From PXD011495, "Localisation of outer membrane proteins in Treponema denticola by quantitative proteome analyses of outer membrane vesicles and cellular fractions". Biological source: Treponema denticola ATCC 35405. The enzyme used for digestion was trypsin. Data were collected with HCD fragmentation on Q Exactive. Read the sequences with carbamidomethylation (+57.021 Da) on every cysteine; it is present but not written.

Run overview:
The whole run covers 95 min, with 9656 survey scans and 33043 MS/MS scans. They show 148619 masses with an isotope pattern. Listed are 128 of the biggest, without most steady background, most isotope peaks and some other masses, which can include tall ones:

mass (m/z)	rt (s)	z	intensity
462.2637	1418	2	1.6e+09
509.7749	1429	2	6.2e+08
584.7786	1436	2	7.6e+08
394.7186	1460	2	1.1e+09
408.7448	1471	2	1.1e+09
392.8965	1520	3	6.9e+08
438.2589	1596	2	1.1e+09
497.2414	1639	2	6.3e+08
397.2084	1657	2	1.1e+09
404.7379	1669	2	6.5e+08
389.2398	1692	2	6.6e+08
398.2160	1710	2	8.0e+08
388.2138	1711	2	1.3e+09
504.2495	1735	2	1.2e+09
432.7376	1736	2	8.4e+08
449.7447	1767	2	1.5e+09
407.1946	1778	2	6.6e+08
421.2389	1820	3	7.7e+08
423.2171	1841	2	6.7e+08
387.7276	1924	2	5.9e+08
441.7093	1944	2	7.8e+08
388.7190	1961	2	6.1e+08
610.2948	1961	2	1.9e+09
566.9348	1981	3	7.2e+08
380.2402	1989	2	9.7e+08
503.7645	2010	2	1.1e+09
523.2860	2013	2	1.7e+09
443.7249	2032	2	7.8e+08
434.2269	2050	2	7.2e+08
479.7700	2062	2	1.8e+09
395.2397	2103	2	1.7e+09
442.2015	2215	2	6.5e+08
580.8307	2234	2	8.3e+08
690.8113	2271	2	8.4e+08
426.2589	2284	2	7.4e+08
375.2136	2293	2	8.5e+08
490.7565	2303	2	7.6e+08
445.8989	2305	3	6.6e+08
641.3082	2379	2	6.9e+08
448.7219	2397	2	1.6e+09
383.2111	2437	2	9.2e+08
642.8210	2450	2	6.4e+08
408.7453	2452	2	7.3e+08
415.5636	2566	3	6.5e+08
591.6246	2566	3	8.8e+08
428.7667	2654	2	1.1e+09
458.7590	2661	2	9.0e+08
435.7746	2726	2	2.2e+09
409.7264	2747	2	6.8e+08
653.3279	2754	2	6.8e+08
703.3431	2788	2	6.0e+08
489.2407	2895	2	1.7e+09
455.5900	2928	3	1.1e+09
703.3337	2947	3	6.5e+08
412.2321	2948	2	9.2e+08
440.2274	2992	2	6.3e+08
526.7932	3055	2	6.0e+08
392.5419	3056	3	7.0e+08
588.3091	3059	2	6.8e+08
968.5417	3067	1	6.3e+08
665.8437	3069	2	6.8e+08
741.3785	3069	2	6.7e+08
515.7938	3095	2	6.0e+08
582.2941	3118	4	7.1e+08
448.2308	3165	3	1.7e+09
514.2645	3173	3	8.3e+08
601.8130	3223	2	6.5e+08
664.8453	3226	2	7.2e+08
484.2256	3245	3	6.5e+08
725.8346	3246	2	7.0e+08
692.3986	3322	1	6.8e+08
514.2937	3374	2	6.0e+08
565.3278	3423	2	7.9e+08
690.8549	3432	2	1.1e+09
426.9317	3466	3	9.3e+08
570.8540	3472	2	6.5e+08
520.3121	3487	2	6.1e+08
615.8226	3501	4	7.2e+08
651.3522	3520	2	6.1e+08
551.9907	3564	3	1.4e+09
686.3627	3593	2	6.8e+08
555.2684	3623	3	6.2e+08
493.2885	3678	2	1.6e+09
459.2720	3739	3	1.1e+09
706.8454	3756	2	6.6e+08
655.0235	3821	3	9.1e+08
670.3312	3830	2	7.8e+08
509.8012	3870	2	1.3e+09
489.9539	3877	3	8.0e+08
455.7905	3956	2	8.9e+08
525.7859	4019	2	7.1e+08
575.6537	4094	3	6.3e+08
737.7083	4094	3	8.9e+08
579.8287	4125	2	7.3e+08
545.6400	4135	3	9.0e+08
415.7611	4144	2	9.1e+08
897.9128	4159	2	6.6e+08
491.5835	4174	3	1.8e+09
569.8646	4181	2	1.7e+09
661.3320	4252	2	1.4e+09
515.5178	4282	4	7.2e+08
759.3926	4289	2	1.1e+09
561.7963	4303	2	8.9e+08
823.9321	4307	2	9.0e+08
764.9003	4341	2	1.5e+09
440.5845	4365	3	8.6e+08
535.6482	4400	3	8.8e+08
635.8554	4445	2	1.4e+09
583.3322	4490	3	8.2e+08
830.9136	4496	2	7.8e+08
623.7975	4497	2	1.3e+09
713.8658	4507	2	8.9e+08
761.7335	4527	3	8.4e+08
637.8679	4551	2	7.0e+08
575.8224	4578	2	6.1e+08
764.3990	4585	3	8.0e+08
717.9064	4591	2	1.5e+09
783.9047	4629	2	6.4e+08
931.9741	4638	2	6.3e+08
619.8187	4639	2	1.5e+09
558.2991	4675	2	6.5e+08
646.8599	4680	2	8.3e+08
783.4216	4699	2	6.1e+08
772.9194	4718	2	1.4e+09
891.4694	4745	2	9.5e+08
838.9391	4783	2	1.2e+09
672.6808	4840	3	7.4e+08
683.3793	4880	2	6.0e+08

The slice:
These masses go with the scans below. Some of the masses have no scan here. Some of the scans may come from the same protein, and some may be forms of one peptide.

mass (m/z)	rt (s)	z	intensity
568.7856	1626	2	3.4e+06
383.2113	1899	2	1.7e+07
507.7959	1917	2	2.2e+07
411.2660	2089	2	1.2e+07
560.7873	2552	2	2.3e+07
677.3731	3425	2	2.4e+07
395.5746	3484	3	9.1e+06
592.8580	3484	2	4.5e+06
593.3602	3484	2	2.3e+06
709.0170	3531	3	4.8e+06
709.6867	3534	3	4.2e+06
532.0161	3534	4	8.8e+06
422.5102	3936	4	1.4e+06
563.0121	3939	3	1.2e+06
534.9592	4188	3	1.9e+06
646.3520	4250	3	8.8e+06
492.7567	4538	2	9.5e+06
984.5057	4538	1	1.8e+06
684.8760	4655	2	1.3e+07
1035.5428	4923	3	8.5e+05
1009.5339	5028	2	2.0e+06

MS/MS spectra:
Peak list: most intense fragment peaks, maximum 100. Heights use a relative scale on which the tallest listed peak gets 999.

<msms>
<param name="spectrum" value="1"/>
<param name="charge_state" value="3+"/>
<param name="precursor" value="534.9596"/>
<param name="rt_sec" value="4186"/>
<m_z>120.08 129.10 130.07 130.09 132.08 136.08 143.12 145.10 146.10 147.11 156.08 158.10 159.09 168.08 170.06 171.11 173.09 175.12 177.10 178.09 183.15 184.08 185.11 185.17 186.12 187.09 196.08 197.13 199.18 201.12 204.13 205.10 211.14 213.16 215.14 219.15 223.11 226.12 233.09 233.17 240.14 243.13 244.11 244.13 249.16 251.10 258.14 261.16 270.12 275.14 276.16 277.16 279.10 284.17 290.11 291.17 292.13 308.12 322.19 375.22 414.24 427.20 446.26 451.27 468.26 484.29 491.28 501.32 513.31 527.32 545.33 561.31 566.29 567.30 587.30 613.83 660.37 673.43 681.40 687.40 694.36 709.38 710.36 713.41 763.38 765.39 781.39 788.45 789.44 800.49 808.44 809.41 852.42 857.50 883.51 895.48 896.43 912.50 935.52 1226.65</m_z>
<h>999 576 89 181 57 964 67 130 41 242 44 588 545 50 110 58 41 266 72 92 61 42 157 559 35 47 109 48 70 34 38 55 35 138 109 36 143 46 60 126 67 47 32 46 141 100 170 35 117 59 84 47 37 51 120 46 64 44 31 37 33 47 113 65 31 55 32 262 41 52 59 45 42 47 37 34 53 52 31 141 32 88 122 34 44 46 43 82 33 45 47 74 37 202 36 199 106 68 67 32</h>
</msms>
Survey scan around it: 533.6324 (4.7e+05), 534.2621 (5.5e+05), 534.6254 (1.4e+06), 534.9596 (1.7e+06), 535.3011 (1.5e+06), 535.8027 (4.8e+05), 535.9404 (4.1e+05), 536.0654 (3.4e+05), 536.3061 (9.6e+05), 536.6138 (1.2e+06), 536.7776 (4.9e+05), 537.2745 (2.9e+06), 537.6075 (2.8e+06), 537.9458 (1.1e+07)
Call: VLYSGFFDKVAVEK with an M+1 precursor
Chance of being right: 99%
Assigned peaks: y1 +K at 147.11; y2 +E at 276.16; y3 +V at 375.22; y4 +A at 446.26; y5 +V at 545.33; y6 +K at 673.43; y7 +D at 788.45; y8 +F at 935.52; y8(2+) at 468.26; y11 +SGF at 1226.65; y11(2+) at 613.83; b2 +VL at 213.16; y1-18 at 129.10; y1-17 at 130.09; y2-18 at 258.14; y5-18 at 527.32; y10-18(2+) at 561.31; a2 at 185.17; YSG-18 internal at 290.11; SGF internal at 292.13; YSG internal at 308.12; DKVA internal at 414.24; imm. F at 120.08; imm. Y at 136.08

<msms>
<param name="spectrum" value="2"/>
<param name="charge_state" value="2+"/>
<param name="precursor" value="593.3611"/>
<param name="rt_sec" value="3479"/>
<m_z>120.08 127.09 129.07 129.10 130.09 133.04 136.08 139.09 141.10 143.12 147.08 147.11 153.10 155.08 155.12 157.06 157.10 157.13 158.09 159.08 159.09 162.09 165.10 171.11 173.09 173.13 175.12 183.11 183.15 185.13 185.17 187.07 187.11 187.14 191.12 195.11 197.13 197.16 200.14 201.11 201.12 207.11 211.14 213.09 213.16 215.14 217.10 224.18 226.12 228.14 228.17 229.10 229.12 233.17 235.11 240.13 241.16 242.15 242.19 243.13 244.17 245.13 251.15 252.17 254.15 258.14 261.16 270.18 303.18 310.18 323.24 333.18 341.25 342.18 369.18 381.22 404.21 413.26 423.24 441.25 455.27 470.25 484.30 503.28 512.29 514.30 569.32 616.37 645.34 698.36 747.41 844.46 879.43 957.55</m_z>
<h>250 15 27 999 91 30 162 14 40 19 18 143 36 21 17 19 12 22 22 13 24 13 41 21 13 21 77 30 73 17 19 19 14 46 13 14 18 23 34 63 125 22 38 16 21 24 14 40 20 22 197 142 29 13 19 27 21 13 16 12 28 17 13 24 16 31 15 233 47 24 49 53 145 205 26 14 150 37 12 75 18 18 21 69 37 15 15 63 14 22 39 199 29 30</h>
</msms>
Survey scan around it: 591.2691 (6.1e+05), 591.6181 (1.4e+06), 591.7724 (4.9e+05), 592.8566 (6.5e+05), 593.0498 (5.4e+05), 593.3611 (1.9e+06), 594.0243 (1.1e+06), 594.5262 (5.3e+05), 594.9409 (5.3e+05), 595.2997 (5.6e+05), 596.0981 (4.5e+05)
Call: VKIPMLVAGEK with an M+1 precursor
Chance of being right: 99%
Assigned peaks: y1 +K at 147.11; y3 +GE at 333.18; y4 +A at 404.21; y5 +V at 503.28; y6 +L at 616.37; y7 +M at 747.41; y8 +P at 844.46; y9 +I at 957.55; b2 +VK at 228.17; b3 +I at 341.25; y1-18 at 129.10; y1-17 at 130.09; y2-18 at 258.14; b2-17 at 211.14; b3-18 at 323.24; VAG internal at 228.14; IPM internal at 342.18; PMLV internal at 441.25; IPML internal at 455.27; PMLVA internal at 512.29; PMLVAG internal at 569.32

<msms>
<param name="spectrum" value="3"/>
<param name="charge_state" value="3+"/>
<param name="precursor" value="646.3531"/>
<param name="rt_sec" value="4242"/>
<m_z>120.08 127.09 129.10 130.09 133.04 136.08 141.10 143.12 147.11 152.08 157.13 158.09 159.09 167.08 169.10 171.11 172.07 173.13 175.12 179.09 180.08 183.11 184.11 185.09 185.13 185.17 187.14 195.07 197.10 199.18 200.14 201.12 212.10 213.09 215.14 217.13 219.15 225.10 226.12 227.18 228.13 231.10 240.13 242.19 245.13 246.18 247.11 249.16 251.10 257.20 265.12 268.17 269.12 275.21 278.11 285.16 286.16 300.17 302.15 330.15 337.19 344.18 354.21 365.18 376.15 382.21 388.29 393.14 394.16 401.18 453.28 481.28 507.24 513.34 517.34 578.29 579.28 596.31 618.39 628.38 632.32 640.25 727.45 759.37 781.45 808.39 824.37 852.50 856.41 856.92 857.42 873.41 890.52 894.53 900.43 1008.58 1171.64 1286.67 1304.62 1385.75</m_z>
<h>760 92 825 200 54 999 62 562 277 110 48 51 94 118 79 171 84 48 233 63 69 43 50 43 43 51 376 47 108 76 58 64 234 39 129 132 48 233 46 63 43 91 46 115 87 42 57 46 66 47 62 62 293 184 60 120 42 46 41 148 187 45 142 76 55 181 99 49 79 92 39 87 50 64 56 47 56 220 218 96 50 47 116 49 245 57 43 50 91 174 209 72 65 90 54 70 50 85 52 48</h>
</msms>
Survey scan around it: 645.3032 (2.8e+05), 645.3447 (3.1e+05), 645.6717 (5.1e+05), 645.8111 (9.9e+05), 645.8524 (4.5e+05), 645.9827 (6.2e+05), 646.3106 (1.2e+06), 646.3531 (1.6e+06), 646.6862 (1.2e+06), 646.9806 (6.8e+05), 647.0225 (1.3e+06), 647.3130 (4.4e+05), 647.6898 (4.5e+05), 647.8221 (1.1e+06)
Call: AVPNGLVDYNLYTELKK
Chance of being right: 99%
Assigned peaks: y1 +K at 147.11; y2 +K at 275.21; y3 +L at 388.29; y4 +E at 517.34; y5 +T at 618.39; y6 +Y at 781.45; y7 +L at 894.53; y8 +N at 1008.58; y9 +Y at 1171.64; y10 +D at 1286.67; b2 +AV at 171.11; b3 +P at 268.17; b4 +N at 382.21; y1-18 at 129.10; y1-17 at 130.09; y2-18 at 257.20; b4-17 at 365.18; a2 at 143.12; a4 at 354.21; PNG internal at 269.12; NGL internal at 285.16; TEL internal at 344.18; YTE-18 internal at 376.15; DYN internal at 393.14; YTE internal at 394.16; PNGLV internal at 481.28; LYTE internal at 507.24; PNGLVD internal at 596.31; imm. Y at 136.08

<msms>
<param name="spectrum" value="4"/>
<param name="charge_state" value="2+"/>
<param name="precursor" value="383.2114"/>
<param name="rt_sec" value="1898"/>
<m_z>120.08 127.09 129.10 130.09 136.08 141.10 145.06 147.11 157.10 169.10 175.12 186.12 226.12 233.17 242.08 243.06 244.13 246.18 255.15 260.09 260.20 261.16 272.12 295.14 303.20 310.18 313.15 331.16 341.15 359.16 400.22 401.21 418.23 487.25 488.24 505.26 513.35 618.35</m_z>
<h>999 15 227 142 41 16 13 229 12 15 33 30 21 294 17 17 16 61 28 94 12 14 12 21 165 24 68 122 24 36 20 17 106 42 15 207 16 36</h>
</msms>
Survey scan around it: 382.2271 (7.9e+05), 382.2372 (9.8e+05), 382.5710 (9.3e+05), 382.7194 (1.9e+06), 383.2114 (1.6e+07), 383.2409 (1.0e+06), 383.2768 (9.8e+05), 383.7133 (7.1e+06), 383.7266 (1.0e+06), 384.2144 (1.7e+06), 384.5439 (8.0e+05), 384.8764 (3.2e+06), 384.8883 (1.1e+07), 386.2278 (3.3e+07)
Call: FISDGVK
Chance of being right: 99%
Assigned peaks: y1 +K at 147.11; y2 +V at 246.18; y3 +G at 303.20; y4 +D at 418.23; y5 +S at 505.26; y6 +I at 618.35; b2 +FI at 261.16; y1-18 at 129.10; y1-17 at 130.09; y4-18 at 400.22; y4-17 at 401.21; y5-18 at 487.25; y5-18(2+) at 244.13; a2 at 233.17; GV internal at 157.10; SDG-18 internal at 242.08; SDG internal at 260.09; DGV internal at 272.12; SDGV internal at 359.16; imm. F at 120.08

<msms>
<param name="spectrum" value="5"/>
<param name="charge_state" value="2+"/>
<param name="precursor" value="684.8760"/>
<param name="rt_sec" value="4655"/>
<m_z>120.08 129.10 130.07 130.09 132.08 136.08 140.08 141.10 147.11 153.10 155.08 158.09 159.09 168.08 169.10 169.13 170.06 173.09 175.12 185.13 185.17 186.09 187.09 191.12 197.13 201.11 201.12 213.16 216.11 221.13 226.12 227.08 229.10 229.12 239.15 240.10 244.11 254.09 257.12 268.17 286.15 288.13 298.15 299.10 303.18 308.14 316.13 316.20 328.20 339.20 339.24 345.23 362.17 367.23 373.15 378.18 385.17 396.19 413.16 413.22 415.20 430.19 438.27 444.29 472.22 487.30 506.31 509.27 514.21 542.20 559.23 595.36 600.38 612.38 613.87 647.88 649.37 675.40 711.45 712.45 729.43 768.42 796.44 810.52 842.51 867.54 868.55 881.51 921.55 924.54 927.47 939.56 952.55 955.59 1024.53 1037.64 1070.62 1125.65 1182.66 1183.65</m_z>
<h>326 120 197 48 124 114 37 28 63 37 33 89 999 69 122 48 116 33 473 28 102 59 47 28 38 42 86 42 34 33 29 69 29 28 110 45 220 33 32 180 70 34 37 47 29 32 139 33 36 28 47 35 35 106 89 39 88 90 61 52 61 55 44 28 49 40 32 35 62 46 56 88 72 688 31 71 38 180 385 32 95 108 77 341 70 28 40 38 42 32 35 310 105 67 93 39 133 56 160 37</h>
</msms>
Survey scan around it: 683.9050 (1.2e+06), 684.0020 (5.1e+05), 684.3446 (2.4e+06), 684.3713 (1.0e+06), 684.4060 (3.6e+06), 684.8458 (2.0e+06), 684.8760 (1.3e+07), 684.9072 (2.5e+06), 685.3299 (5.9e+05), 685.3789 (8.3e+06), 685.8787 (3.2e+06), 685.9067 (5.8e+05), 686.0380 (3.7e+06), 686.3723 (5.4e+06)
Call: WGWEVVPAVVAR
Chance of being right: 99%
Assigned peaks: y1 +R at 175.12; y3 +VA at 345.23; y4 +V at 444.29; y6 +PA at 612.38; y7 +V at 711.45; y8 +V at 810.52; y9 +E at 939.56; y10 +W at 1125.65; y11 +G at 1182.66; b2 +WG at 244.11; b3 +W at 430.19; b4 +E at 559.23; b9 at 1024.53; y1-17 at 158.09; y3-17 at 328.20; y6-17 at 595.36; y9-18 at 921.55; a2 at 216.11; PA-28 internal at 141.10; PA internal at 169.10; VP-28 internal at 169.13; VP internal at 197.13; EV-28 internal at 201.12; EV internal at 229.12; VPA internal at 268.17; WE-28 internal at 288.13; WE internal at 316.13; VVPA internal at 367.23; GWE internal at 373.15; WEV internal at 415.20; GWEV internal at 472.22; imm. W at 159.09

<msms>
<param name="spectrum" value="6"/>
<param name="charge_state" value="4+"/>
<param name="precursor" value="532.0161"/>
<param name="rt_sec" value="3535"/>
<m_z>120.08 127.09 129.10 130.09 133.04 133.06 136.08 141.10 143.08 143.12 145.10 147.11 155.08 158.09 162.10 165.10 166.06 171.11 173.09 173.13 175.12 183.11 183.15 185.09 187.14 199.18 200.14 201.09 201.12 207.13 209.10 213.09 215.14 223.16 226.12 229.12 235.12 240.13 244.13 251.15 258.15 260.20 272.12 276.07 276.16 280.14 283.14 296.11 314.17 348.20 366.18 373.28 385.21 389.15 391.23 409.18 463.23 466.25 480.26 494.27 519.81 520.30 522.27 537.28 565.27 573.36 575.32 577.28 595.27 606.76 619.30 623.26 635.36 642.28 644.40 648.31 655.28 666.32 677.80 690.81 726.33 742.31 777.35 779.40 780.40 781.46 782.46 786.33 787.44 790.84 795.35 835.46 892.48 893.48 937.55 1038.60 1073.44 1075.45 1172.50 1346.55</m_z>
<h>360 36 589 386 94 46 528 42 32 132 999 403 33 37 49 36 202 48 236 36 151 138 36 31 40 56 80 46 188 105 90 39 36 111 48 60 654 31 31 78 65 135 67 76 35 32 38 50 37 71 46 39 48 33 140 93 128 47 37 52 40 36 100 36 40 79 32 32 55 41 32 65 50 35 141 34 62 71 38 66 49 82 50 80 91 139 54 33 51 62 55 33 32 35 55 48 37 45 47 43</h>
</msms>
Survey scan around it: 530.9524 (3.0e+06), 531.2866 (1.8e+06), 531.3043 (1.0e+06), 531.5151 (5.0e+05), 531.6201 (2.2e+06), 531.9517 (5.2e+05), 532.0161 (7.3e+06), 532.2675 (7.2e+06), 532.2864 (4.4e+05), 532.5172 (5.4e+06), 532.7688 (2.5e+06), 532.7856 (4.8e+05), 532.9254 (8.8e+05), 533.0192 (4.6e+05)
Call: TAPHIDCYETGVHAAELLK
Chance of being right: 99%
Assigned peaks: y1 +K at 147.11; y2 +L at 260.20; y3 +L at 373.28; y3(2+) at 187.14; y5 +AE at 573.36; y6 +A at 644.40; y7 +H at 781.46; y7(2+) at 391.23; y9 +GV at 937.55; y10 +T at 1038.60; y10(2+) at 519.81; y16(3+) at 619.30; b2 +TA at 173.09; b7 at 795.35; b11(2+) at 623.26; y1-18 at 129.10; y1-17 at 130.09; y11-18(2+) at 575.32; b2-18 at 155.08; a2 at 145.10; TGV-18 internal at 240.13; TGV internal at 258.15; AAE internal at 272.12; HAA internal at 280.14; AEL internal at 314.17; PHI internal at 348.20; HID internal at 366.18; AAEL internal at 385.21; IDC internal at 389.15; HAAE internal at 409.18; PHID internal at 463.23; PHIDCY internal at 786.33; imm. C(cam) at 133.04; imm. Y at 136.08

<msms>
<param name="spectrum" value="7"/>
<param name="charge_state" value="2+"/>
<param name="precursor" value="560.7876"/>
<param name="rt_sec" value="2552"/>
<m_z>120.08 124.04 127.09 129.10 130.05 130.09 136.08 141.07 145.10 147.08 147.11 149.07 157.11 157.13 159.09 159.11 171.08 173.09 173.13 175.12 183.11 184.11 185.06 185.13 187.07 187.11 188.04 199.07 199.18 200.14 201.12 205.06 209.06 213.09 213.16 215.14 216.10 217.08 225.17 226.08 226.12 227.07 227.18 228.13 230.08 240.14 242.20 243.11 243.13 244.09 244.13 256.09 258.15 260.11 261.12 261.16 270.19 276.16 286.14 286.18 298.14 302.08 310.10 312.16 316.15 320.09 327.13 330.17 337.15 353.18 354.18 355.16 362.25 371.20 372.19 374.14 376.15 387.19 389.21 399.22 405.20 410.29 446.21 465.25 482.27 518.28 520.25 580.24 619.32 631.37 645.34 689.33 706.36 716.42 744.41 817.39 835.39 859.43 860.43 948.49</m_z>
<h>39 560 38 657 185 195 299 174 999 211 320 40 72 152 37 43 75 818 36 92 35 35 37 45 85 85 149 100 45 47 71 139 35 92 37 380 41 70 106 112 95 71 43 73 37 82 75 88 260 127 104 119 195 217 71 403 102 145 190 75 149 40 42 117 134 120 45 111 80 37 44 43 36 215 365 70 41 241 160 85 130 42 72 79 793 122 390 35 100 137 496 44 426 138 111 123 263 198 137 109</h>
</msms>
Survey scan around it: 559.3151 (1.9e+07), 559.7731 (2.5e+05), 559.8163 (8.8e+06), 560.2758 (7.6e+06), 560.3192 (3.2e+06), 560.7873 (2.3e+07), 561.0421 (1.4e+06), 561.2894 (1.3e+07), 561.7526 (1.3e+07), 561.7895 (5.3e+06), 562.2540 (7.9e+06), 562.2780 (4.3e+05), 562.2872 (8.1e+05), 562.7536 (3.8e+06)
Call: TAIESVMQNK
Chance of being right: 99%
Assigned peaks: y1 +K at 147.11; y2 +N at 261.16; y3 +Q at 389.21; y4 +M at 520.25; y5 +V at 619.32; y6 +S at 706.36; y7 +E at 835.39; y8 +I at 948.49; b2 +TA at 173.09; b3 +I at 286.18; b8 at 860.43; y1-18 at 129.10; y1-17 at 130.09; y2-17 at 244.13; y3-18 at 371.20; y3-17 at 372.19; y6-17 at 689.33; y7-18 at 817.39; a2 at 145.10; ESV-18 internal at 298.14; IES-18 internal at 312.16; ESV internal at 316.15; IES internal at 330.17; SVMQ internal at 446.21

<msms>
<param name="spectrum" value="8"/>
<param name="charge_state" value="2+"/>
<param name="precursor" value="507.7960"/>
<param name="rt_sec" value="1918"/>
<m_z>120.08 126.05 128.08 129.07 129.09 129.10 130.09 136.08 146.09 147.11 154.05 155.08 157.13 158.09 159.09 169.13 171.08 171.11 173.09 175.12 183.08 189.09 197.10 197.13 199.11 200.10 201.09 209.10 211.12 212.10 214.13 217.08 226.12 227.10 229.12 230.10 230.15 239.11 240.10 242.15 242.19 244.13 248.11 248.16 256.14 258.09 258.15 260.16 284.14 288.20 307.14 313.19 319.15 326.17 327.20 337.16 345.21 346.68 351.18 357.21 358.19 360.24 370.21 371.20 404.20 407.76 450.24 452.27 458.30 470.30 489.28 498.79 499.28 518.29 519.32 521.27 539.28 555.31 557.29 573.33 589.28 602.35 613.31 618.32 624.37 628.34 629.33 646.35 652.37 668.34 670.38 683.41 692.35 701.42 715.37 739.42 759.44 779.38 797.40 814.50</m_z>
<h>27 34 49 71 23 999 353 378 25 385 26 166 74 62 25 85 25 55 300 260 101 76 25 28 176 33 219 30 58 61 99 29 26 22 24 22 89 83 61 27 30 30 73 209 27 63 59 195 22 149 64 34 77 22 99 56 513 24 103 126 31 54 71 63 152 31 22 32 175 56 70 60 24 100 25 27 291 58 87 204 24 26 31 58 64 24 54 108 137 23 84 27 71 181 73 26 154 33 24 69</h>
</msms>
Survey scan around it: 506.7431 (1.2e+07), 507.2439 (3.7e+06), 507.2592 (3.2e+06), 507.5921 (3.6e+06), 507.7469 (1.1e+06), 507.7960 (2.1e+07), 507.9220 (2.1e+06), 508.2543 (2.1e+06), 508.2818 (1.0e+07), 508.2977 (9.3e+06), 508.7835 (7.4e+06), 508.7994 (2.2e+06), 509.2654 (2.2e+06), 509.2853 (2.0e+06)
Call: EALKDLPTK
Chance of being right: 99%
Assigned peaks: y1 +K at 147.11; y2 +T at 248.16; y3 +P at 345.21; y4 +L at 458.30; y5 +D at 573.33; y6 +K at 701.42; y7 +L at 814.50; y7(2+) at 407.76; b2 +EA at 201.09; b5 +LKD at 557.29; b6 +L at 670.38; y1-18 at 129.10; y1-17 at 130.09; y2-18 at 230.15; y3-18 at 327.20; y5-18 at 555.31; y6-18 at 683.41; b2-18 at 183.08; b5-18 at 539.28; b6-18 at 652.37; a2 at 173.09; p-18(2+) at 498.79; p-17(2+) at 499.28; DLP internal at 326.17; LKD internal at 357.21; LKDL internal at 470.30
Probably co-isolated: VRDWYSPEEGKR [z=3] - y1 at 175.12; y3 at 360.24; b3 at 371.20; y4 at 489.28; y5 at 618.32; y6 at 715.37

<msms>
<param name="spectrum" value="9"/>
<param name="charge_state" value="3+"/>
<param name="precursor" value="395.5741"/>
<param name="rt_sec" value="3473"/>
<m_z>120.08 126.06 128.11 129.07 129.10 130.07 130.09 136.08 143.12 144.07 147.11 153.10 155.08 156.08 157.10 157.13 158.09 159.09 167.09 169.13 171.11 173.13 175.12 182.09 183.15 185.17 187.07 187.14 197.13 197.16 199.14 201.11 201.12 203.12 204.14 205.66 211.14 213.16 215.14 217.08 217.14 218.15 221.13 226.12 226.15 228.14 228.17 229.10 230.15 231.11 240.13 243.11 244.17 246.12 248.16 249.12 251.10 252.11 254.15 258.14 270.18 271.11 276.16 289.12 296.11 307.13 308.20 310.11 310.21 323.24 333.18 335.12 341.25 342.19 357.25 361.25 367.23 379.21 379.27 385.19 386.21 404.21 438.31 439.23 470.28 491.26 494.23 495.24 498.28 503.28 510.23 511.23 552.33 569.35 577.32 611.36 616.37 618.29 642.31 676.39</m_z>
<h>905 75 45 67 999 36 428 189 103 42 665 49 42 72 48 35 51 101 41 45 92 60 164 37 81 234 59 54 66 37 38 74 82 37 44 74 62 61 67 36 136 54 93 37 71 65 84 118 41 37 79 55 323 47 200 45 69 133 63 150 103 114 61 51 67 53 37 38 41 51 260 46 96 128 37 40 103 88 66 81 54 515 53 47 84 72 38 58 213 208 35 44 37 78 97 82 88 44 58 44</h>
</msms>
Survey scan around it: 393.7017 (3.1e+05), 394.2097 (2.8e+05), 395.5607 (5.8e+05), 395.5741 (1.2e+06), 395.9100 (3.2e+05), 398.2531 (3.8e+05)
Call: VKIPMLVAGEK
Chance of being right: 99%
Assigned peaks: y1 +K at 147.11; y2 +E at 276.16; y3 +G at 333.18; y3(2+) at 167.09; y4 +A at 404.21; y5 +V at 503.28; y6 +L at 616.37; b2 +VK at 228.17; b3 +I at 341.25; b4 +P at 438.31; b5 +M at 569.35; y1-18 at 129.10; y1-17 at 130.09; y2-18 at 258.14; y2-17(2+) at 130.07; y4-18 at 386.21; b2-17 at 211.14; b3-18 at 323.24; b5-17 at 552.33; VAG internal at 228.14; IPM internal at 342.19; KIPM internal at 470.28

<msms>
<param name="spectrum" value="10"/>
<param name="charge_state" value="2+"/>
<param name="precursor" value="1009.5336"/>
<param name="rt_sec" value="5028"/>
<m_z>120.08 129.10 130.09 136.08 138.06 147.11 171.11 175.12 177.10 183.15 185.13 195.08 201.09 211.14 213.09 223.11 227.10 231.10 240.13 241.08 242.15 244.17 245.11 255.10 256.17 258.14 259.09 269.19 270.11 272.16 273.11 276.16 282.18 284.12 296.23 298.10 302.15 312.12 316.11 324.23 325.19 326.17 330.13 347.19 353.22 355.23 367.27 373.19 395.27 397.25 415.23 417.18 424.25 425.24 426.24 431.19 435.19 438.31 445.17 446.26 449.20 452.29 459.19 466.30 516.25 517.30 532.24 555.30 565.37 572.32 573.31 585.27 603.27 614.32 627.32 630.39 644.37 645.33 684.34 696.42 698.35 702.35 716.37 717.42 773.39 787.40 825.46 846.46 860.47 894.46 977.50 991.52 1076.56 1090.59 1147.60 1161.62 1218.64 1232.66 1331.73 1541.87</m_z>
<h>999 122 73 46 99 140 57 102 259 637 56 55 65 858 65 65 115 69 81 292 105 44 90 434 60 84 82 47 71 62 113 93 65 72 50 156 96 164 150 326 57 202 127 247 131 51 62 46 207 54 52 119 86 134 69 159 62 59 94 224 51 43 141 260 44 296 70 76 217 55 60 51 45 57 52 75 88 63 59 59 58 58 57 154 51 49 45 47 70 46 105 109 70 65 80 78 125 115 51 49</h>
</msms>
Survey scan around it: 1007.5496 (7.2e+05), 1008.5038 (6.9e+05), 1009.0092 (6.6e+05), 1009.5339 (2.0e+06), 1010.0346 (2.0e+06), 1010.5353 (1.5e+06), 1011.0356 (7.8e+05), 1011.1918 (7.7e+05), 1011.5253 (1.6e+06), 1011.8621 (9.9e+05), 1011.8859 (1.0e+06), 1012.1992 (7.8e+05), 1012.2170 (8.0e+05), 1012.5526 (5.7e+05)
Call: none found

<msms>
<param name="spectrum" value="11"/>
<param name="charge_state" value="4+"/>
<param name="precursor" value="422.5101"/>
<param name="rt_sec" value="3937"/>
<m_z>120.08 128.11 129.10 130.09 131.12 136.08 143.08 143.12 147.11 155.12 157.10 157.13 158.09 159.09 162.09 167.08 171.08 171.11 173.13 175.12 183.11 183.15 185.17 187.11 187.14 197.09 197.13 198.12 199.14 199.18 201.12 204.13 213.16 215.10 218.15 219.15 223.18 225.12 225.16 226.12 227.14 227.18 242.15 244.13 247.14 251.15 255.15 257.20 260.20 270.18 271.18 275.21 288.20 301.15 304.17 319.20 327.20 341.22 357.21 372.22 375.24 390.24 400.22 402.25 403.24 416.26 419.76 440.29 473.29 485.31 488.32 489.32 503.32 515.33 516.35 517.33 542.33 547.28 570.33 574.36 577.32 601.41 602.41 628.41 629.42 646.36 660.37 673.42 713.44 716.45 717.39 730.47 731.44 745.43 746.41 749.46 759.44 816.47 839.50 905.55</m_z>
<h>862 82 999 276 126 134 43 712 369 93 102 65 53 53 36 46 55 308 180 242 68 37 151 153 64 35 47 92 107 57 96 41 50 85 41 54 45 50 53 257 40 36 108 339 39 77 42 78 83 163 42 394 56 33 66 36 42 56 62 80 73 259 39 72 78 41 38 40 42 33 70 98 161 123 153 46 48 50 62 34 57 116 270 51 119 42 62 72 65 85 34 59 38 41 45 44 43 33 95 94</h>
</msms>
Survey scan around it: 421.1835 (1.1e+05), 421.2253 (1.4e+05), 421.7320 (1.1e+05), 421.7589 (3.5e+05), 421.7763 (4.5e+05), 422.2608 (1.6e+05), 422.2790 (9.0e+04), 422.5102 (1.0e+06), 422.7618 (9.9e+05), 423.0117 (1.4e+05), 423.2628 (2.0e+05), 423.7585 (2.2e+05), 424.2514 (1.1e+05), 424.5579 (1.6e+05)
Call: VGLVAVDKGVFVLN(+0.98)KK
Chance of being right: 99%
Assigned peaks: y1 +K at 147.11; y2 +K at 275.21; y3 +N(+0.98) at 390.24; y4 +L at 503.32; y6 +FV at 749.46; y6(2+) at 375.24; y8 +GV at 905.55; y9(2+) +K at 517.33; y13(3+) at 473.29; b2 +VG at 157.10; b3 +L at 270.18; b5 +VA at 440.29; b9 at 839.50; y1-17 at 130.09; y2-18 at 257.20; y3-18 at 372.22; y3-17(2+) at 187.11; y4-18 at 485.31; a2 at 129.10; DKG internal at 301.15; GVF internal at 304.17; GLVA internal at 341.22; VDKG internal at 400.22; imm. F at 120.08

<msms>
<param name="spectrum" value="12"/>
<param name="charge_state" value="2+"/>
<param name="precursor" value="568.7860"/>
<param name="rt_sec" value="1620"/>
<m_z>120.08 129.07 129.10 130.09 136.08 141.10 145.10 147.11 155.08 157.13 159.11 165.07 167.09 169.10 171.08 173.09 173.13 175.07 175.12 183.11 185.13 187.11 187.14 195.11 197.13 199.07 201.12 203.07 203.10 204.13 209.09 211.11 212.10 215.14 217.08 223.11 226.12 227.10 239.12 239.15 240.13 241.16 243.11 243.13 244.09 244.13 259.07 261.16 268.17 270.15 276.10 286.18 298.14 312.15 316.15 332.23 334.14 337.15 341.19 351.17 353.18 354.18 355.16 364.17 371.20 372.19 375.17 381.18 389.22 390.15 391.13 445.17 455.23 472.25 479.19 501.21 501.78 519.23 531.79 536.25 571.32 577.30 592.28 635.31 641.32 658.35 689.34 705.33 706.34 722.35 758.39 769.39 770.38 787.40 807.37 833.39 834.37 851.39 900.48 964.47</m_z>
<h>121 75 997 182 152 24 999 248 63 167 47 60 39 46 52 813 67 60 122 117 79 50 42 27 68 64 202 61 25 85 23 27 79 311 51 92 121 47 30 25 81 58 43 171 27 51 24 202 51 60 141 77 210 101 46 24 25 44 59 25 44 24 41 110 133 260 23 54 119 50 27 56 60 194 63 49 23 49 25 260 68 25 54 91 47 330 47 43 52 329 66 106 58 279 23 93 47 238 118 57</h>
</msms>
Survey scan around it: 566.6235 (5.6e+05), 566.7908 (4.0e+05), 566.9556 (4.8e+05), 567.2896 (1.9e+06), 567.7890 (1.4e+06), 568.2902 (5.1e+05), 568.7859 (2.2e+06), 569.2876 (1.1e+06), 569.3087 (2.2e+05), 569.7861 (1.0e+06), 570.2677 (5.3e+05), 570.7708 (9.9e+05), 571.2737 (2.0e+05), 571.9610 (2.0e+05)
Relative to scan 7, this peptide measures about 16.00 Da heavier. Shared peaks include that scan's b2, b3, y1, y2 and y3. Moved by the same mass: that scan's y4 to 536.25, y5 to 635.31, y6 to 722.35, y7 to 851.39, y8 to 964.47.
Call: TAIESVM(+15.99)QNK
Chance of being right: 99%
Assigned peaks: y1 +K at 147.11; y2 +N at 261.16; y3 +Q at 389.22; y4 +M(+15.99) at 536.25; y5 +V at 635.31; y6 +S at 722.35; y7 +E at 851.39; y8 +I at 964.47; b2 +TA at 173.09; b3 +I at 286.18; y1-18 at 129.10; y1-17 at 130.09; y2-17 at 244.13; y3-18 at 371.20; y3-17 at 372.19; y4-64 at 472.25; y4-17 at 519.23; y5-64 at 571.32; y6-64 at 658.35; y7-64 at 787.40; y7-18 at 833.39; y7-17 at 834.37; y8-64 at 900.48; b2-18 at 155.08; b3-18 at 268.17; a2 at 145.10; ESV-18 internal at 298.14; ESV internal at 316.15; SVM(+15.99) internal at 334.14; M(+15.99)QN internal at 390.15

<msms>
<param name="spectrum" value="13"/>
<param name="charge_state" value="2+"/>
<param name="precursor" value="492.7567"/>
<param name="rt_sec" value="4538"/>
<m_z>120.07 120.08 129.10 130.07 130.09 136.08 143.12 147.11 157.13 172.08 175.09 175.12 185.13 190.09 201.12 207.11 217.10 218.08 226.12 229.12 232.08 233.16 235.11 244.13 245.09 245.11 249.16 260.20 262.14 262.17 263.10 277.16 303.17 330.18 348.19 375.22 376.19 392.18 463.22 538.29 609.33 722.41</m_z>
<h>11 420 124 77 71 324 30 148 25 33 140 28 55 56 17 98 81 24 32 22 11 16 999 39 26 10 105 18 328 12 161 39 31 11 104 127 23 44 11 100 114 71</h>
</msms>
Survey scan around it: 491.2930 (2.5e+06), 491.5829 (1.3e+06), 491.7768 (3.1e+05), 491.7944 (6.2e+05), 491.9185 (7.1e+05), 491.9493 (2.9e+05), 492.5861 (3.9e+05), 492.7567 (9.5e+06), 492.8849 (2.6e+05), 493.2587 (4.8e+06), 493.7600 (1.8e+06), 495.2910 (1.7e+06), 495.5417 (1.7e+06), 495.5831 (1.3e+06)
Call: DFLAYIDK
Chance of being right: 99%
Assigned peaks: y1 +K at 147.11; y2 +D at 262.14; y3 +I at 375.22; y4 +Y at 538.29; y5 +A at 609.33; y6 +L at 722.41; b2 +DF at 263.10; b3 +L at 376.19; y1-18 at 129.10; y1-17 at 130.09; y2-18 at 244.13; y2-17 at 245.11; b2-18 at 245.09; a2 at 235.11; a3 at 348.19; LA-28 internal at 157.13; LA internal at 185.13; ID-28 internal at 201.12; ID internal at 229.12; YI-28 internal at 249.16; YI internal at 277.16; YID internal at 392.18; AYID internal at 463.22; imm. F at 120.08; imm. Y at 136.08

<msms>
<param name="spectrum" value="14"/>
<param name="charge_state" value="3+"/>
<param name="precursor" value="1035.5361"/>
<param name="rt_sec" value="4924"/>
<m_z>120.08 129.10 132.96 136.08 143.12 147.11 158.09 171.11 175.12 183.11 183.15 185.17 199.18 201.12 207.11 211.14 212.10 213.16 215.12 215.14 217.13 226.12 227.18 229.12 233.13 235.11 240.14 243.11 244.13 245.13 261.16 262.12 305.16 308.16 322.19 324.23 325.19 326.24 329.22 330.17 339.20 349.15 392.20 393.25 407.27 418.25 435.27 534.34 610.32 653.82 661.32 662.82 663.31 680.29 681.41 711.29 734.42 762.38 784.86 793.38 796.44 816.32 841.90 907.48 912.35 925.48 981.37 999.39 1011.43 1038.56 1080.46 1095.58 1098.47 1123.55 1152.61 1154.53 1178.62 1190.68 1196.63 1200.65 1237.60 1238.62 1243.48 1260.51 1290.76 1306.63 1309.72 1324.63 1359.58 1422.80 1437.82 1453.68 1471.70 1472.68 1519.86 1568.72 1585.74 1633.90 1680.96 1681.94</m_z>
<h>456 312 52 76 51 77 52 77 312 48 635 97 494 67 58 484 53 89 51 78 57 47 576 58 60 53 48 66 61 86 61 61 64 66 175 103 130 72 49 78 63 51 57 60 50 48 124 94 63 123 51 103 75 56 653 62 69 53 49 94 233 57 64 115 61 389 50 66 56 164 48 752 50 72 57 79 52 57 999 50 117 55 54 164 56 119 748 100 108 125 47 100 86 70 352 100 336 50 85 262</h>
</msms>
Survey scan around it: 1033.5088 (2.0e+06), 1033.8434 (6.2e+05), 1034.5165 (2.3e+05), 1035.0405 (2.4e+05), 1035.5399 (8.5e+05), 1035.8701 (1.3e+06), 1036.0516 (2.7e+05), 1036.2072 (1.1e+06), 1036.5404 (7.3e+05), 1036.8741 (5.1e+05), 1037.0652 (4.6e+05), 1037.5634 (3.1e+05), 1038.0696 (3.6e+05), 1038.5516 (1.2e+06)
Call: ILVGCINHESNSFNPIITGIEDFVIFR
Chance of being right: 99%
Assigned peaks: y1 +R at 175.12; y2 +F at 322.19; y3 +I at 435.27; y4 +V at 534.34; y5 +F at 681.41; y6 +D at 796.44; y7 +E at 925.48; y8 +I at 1038.56; y9 +G at 1095.58; y10 +T at 1196.63; y11 +I at 1309.72; y12 +I at 1422.80; y13 +P at 1519.86; y14 +N at 1633.90; b2 +IL at 227.18; b3 +V at 326.24; b8 at 907.48; b10 +ES at 1123.55; b11 +N at 1237.60; b12 +S at 1324.63; b12(2+) at 662.82; b13 +F at 1471.70; b14 +N at 1585.74; b14(2+) at 793.38; b15(2+) +P at 841.90; y1-17 at 158.09; y2-17 at 305.16; y3-17 at 418.25; y10-18 at 1178.62; b12-18 at 1306.63; b12-18(2+) at 653.82; b13-18 at 1453.68; b14-17 at 1568.72; b14-17(2+) at 784.86; a2 at 199.18; GI-28 internal at 143.12; GI internal at 171.11; PI-28 internal at 183.15; LV-28 internal at 185.17; SF-28 internal at 207.11; PI internal at 211.14; NP internal at 212.10; LV internal at 213.16; IT internal at 215.14; SF internal at 235.11; IF internal at 261.16; FN internal at 262.12; PII internal at 324.23; NPI internal at 325.19; NSF internal at 349.15; imm. F at 120.08

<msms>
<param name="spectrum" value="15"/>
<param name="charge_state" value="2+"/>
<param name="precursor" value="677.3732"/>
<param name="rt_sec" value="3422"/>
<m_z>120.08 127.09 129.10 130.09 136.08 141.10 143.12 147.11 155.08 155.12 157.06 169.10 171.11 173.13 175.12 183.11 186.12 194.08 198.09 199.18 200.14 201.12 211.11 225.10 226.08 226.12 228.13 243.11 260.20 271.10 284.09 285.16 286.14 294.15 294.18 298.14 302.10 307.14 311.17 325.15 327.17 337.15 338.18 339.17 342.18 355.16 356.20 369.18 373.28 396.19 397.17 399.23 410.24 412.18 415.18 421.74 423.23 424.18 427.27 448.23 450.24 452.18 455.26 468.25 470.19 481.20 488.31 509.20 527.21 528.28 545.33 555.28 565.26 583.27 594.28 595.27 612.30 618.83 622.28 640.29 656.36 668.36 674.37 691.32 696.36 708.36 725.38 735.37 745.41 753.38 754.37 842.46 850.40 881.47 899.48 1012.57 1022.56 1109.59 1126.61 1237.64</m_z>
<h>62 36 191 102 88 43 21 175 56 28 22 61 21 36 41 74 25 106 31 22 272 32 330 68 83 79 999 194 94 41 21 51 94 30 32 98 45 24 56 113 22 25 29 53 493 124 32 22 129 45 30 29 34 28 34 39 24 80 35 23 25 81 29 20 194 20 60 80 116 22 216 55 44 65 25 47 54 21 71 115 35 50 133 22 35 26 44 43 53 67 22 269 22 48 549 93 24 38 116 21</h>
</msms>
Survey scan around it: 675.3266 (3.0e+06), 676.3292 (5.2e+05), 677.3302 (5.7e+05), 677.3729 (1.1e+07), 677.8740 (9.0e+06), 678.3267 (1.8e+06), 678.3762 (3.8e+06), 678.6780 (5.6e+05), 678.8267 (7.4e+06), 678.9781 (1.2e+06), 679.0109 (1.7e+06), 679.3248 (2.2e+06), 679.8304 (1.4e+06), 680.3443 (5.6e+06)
Call: VQNIGPAEGDLLK
Chance of being right: 99%
Assigned peaks: y1 +K at 147.11; y2 +L at 260.20; y3 +L at 373.28; y4 +D at 488.31; y5 +G at 545.33; y6 +E at 674.37; y7 +A at 745.41; y8 +P at 842.46; y8(2+) at 421.74; y9 +G at 899.48; y10 +I at 1012.57; y11 +N at 1126.61; b2 +VQ at 228.13; b3 +N at 342.18; b4 +I at 455.26; y1-18 at 129.10; y1-17 at 130.09; y6-18 at 656.36; y9-18 at 881.47; y11-17 at 1109.59; y12-17 at 1237.64; y12-18(2+) at 618.83; b2-17 at 211.11; b3-17 at 325.15; a2 at 200.14; a4 at 427.27; p-18(2+) at 668.36; GP-28 internal at 127.09; PA-28 internal at 141.10; IG-28 internal at 143.12; GP internal at 155.08; PA internal at 169.10; IG internal at 171.11; GPA internal at 226.12; QN internal at 243.11; EGD-18 internal at 284.09; NIG internal at 285.16; GDL internal at 286.14; PAE internal at 298.14; EGD internal at 302.10; GPAE internal at 355.16; EGDL internal at 415.18; PAEGD internal at 470.19; PAEGDL internal at 583.27

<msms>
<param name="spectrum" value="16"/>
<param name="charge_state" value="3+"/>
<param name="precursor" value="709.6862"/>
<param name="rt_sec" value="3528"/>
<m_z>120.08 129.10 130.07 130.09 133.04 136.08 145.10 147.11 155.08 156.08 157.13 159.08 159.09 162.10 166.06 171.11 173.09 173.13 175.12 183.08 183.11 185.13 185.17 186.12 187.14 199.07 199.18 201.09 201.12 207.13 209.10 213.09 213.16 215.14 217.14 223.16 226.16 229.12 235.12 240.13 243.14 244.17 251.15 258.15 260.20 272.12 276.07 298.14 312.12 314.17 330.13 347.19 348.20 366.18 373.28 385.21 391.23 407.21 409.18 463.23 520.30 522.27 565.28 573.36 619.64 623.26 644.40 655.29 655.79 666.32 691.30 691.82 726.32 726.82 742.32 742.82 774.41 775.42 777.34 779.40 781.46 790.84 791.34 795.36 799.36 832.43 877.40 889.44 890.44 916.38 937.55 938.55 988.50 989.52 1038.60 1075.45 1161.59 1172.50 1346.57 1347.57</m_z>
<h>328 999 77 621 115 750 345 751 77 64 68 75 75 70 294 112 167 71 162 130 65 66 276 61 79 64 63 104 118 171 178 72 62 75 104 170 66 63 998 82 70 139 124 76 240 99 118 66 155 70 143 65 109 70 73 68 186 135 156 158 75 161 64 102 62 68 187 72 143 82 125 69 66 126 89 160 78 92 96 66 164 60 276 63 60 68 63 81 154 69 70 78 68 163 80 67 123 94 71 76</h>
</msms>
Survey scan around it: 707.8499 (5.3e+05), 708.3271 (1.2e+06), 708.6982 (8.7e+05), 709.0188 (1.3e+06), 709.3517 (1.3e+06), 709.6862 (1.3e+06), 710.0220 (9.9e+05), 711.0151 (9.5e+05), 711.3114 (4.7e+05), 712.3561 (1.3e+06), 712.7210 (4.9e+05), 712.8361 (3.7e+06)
Call: TAPHIDCYETGVHAAELLK with an M+2 precursor
Chance of being right: 99%
Assigned peaks: y1 +K at 147.11; y2 +L at 260.20; y3 +L at 373.28; y3(2+) at 187.14; y5 +AE at 573.36; y6 +A at 644.40; y7 +H at 781.46; y7(2+) at 391.23; y9 +GV at 937.55; y10 +T at 1038.60; b2 +TA at 173.09; b4 +PH at 407.21; b5 +I at 520.30; b7 +DC at 795.36; b11(2+) at 623.26; y1-18 at 129.10; y1-17 at 130.09; b2-18 at 155.08; b7-18 at 777.34; a2 at 145.10; TGV-18 internal at 240.13; TGV internal at 258.15; AAE internal at 272.12; AEL internal at 314.17; PHI internal at 348.20; HID internal at 366.18; AAEL internal at 385.21; HAAE internal at 409.18; PHID internal at 463.23; imm. C(cam) at 133.04; imm. Y at 136.08; y9+i at 938.55

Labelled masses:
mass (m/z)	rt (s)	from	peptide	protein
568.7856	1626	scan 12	TAIESVM(+15.99)QNK	MlrC family protein (Q73M15)
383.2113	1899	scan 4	FISDGVK	C3 of Bos taurus, a contaminant
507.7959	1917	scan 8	EALKDLPTK	MlrC family protein (Q73M15)
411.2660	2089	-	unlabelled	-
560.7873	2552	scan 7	TAIESVMQNK	MlrC family protein (Q73M15)
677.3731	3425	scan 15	VQNIGPAEGDLLK	MlrC family protein (Q73M15)
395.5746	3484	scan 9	VKIPMLVAGEK	MlrC family protein (Q73M15)
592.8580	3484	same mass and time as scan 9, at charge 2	VKIPMLVAGEK	MlrC family protein (Q73M15)
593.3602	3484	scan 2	VKIPMLVAGEK with an M+1 precursor	MlrC family protein (Q73M15)
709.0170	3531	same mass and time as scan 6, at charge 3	TAPHIDCYETGVHAAELLK	MlrC family protein (Q73M15)
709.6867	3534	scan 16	TAPHIDCYETGVHAAELLK with an M+2 precursor	MlrC family protein (Q73M15)
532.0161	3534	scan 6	TAPHIDCYETGVHAAELLK	MlrC family protein (Q73M15)
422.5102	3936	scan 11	VGLVAVDKGVFVLN(+0.98)KK	C3 of Bos taurus, a contaminant
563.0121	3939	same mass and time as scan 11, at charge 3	VGLVAVDKGVFVLN(+0.98)KK	C3 of Bos taurus, a contaminant
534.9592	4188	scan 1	VLYSGFFDKVAVEK with an M+1 precursor	MlrC family protein (Q73M15)
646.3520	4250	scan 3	AVPNGLVDYNLYTELKK	MlrC family protein (Q73M15)
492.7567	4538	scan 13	DFLAYIDK	MlrC family protein (Q73M15)
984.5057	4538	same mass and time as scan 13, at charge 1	DFLAYIDK	MlrC family protein (Q73M15)
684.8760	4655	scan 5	WGWEVVPAVVAR	MlrC family protein (Q73M15)
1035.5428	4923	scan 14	ILVGCINHESNSFNPIITGIEDFVIFR	MlrC family protein (Q73M15)
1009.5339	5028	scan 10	unlabelled	-

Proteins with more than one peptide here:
- Scans 1, 2, 3, 5, 6, 7, 8, 9, 12, 13, 14, 15 and 16: 10 peptides of MlrC family protein (TDE_1696, Q73M15). These scans cover residues 4-30, 55-91, 111-123, 160-178, 192-202, 291-300 and 333-355 of its 493 residues.
- Scans 4 and 11: 2 peptides of Complement C3 (C3, Q2UVX4, Bos taurus), a common contaminant. These scans cover residues 591-606 and 919-925 of its 1661 residues.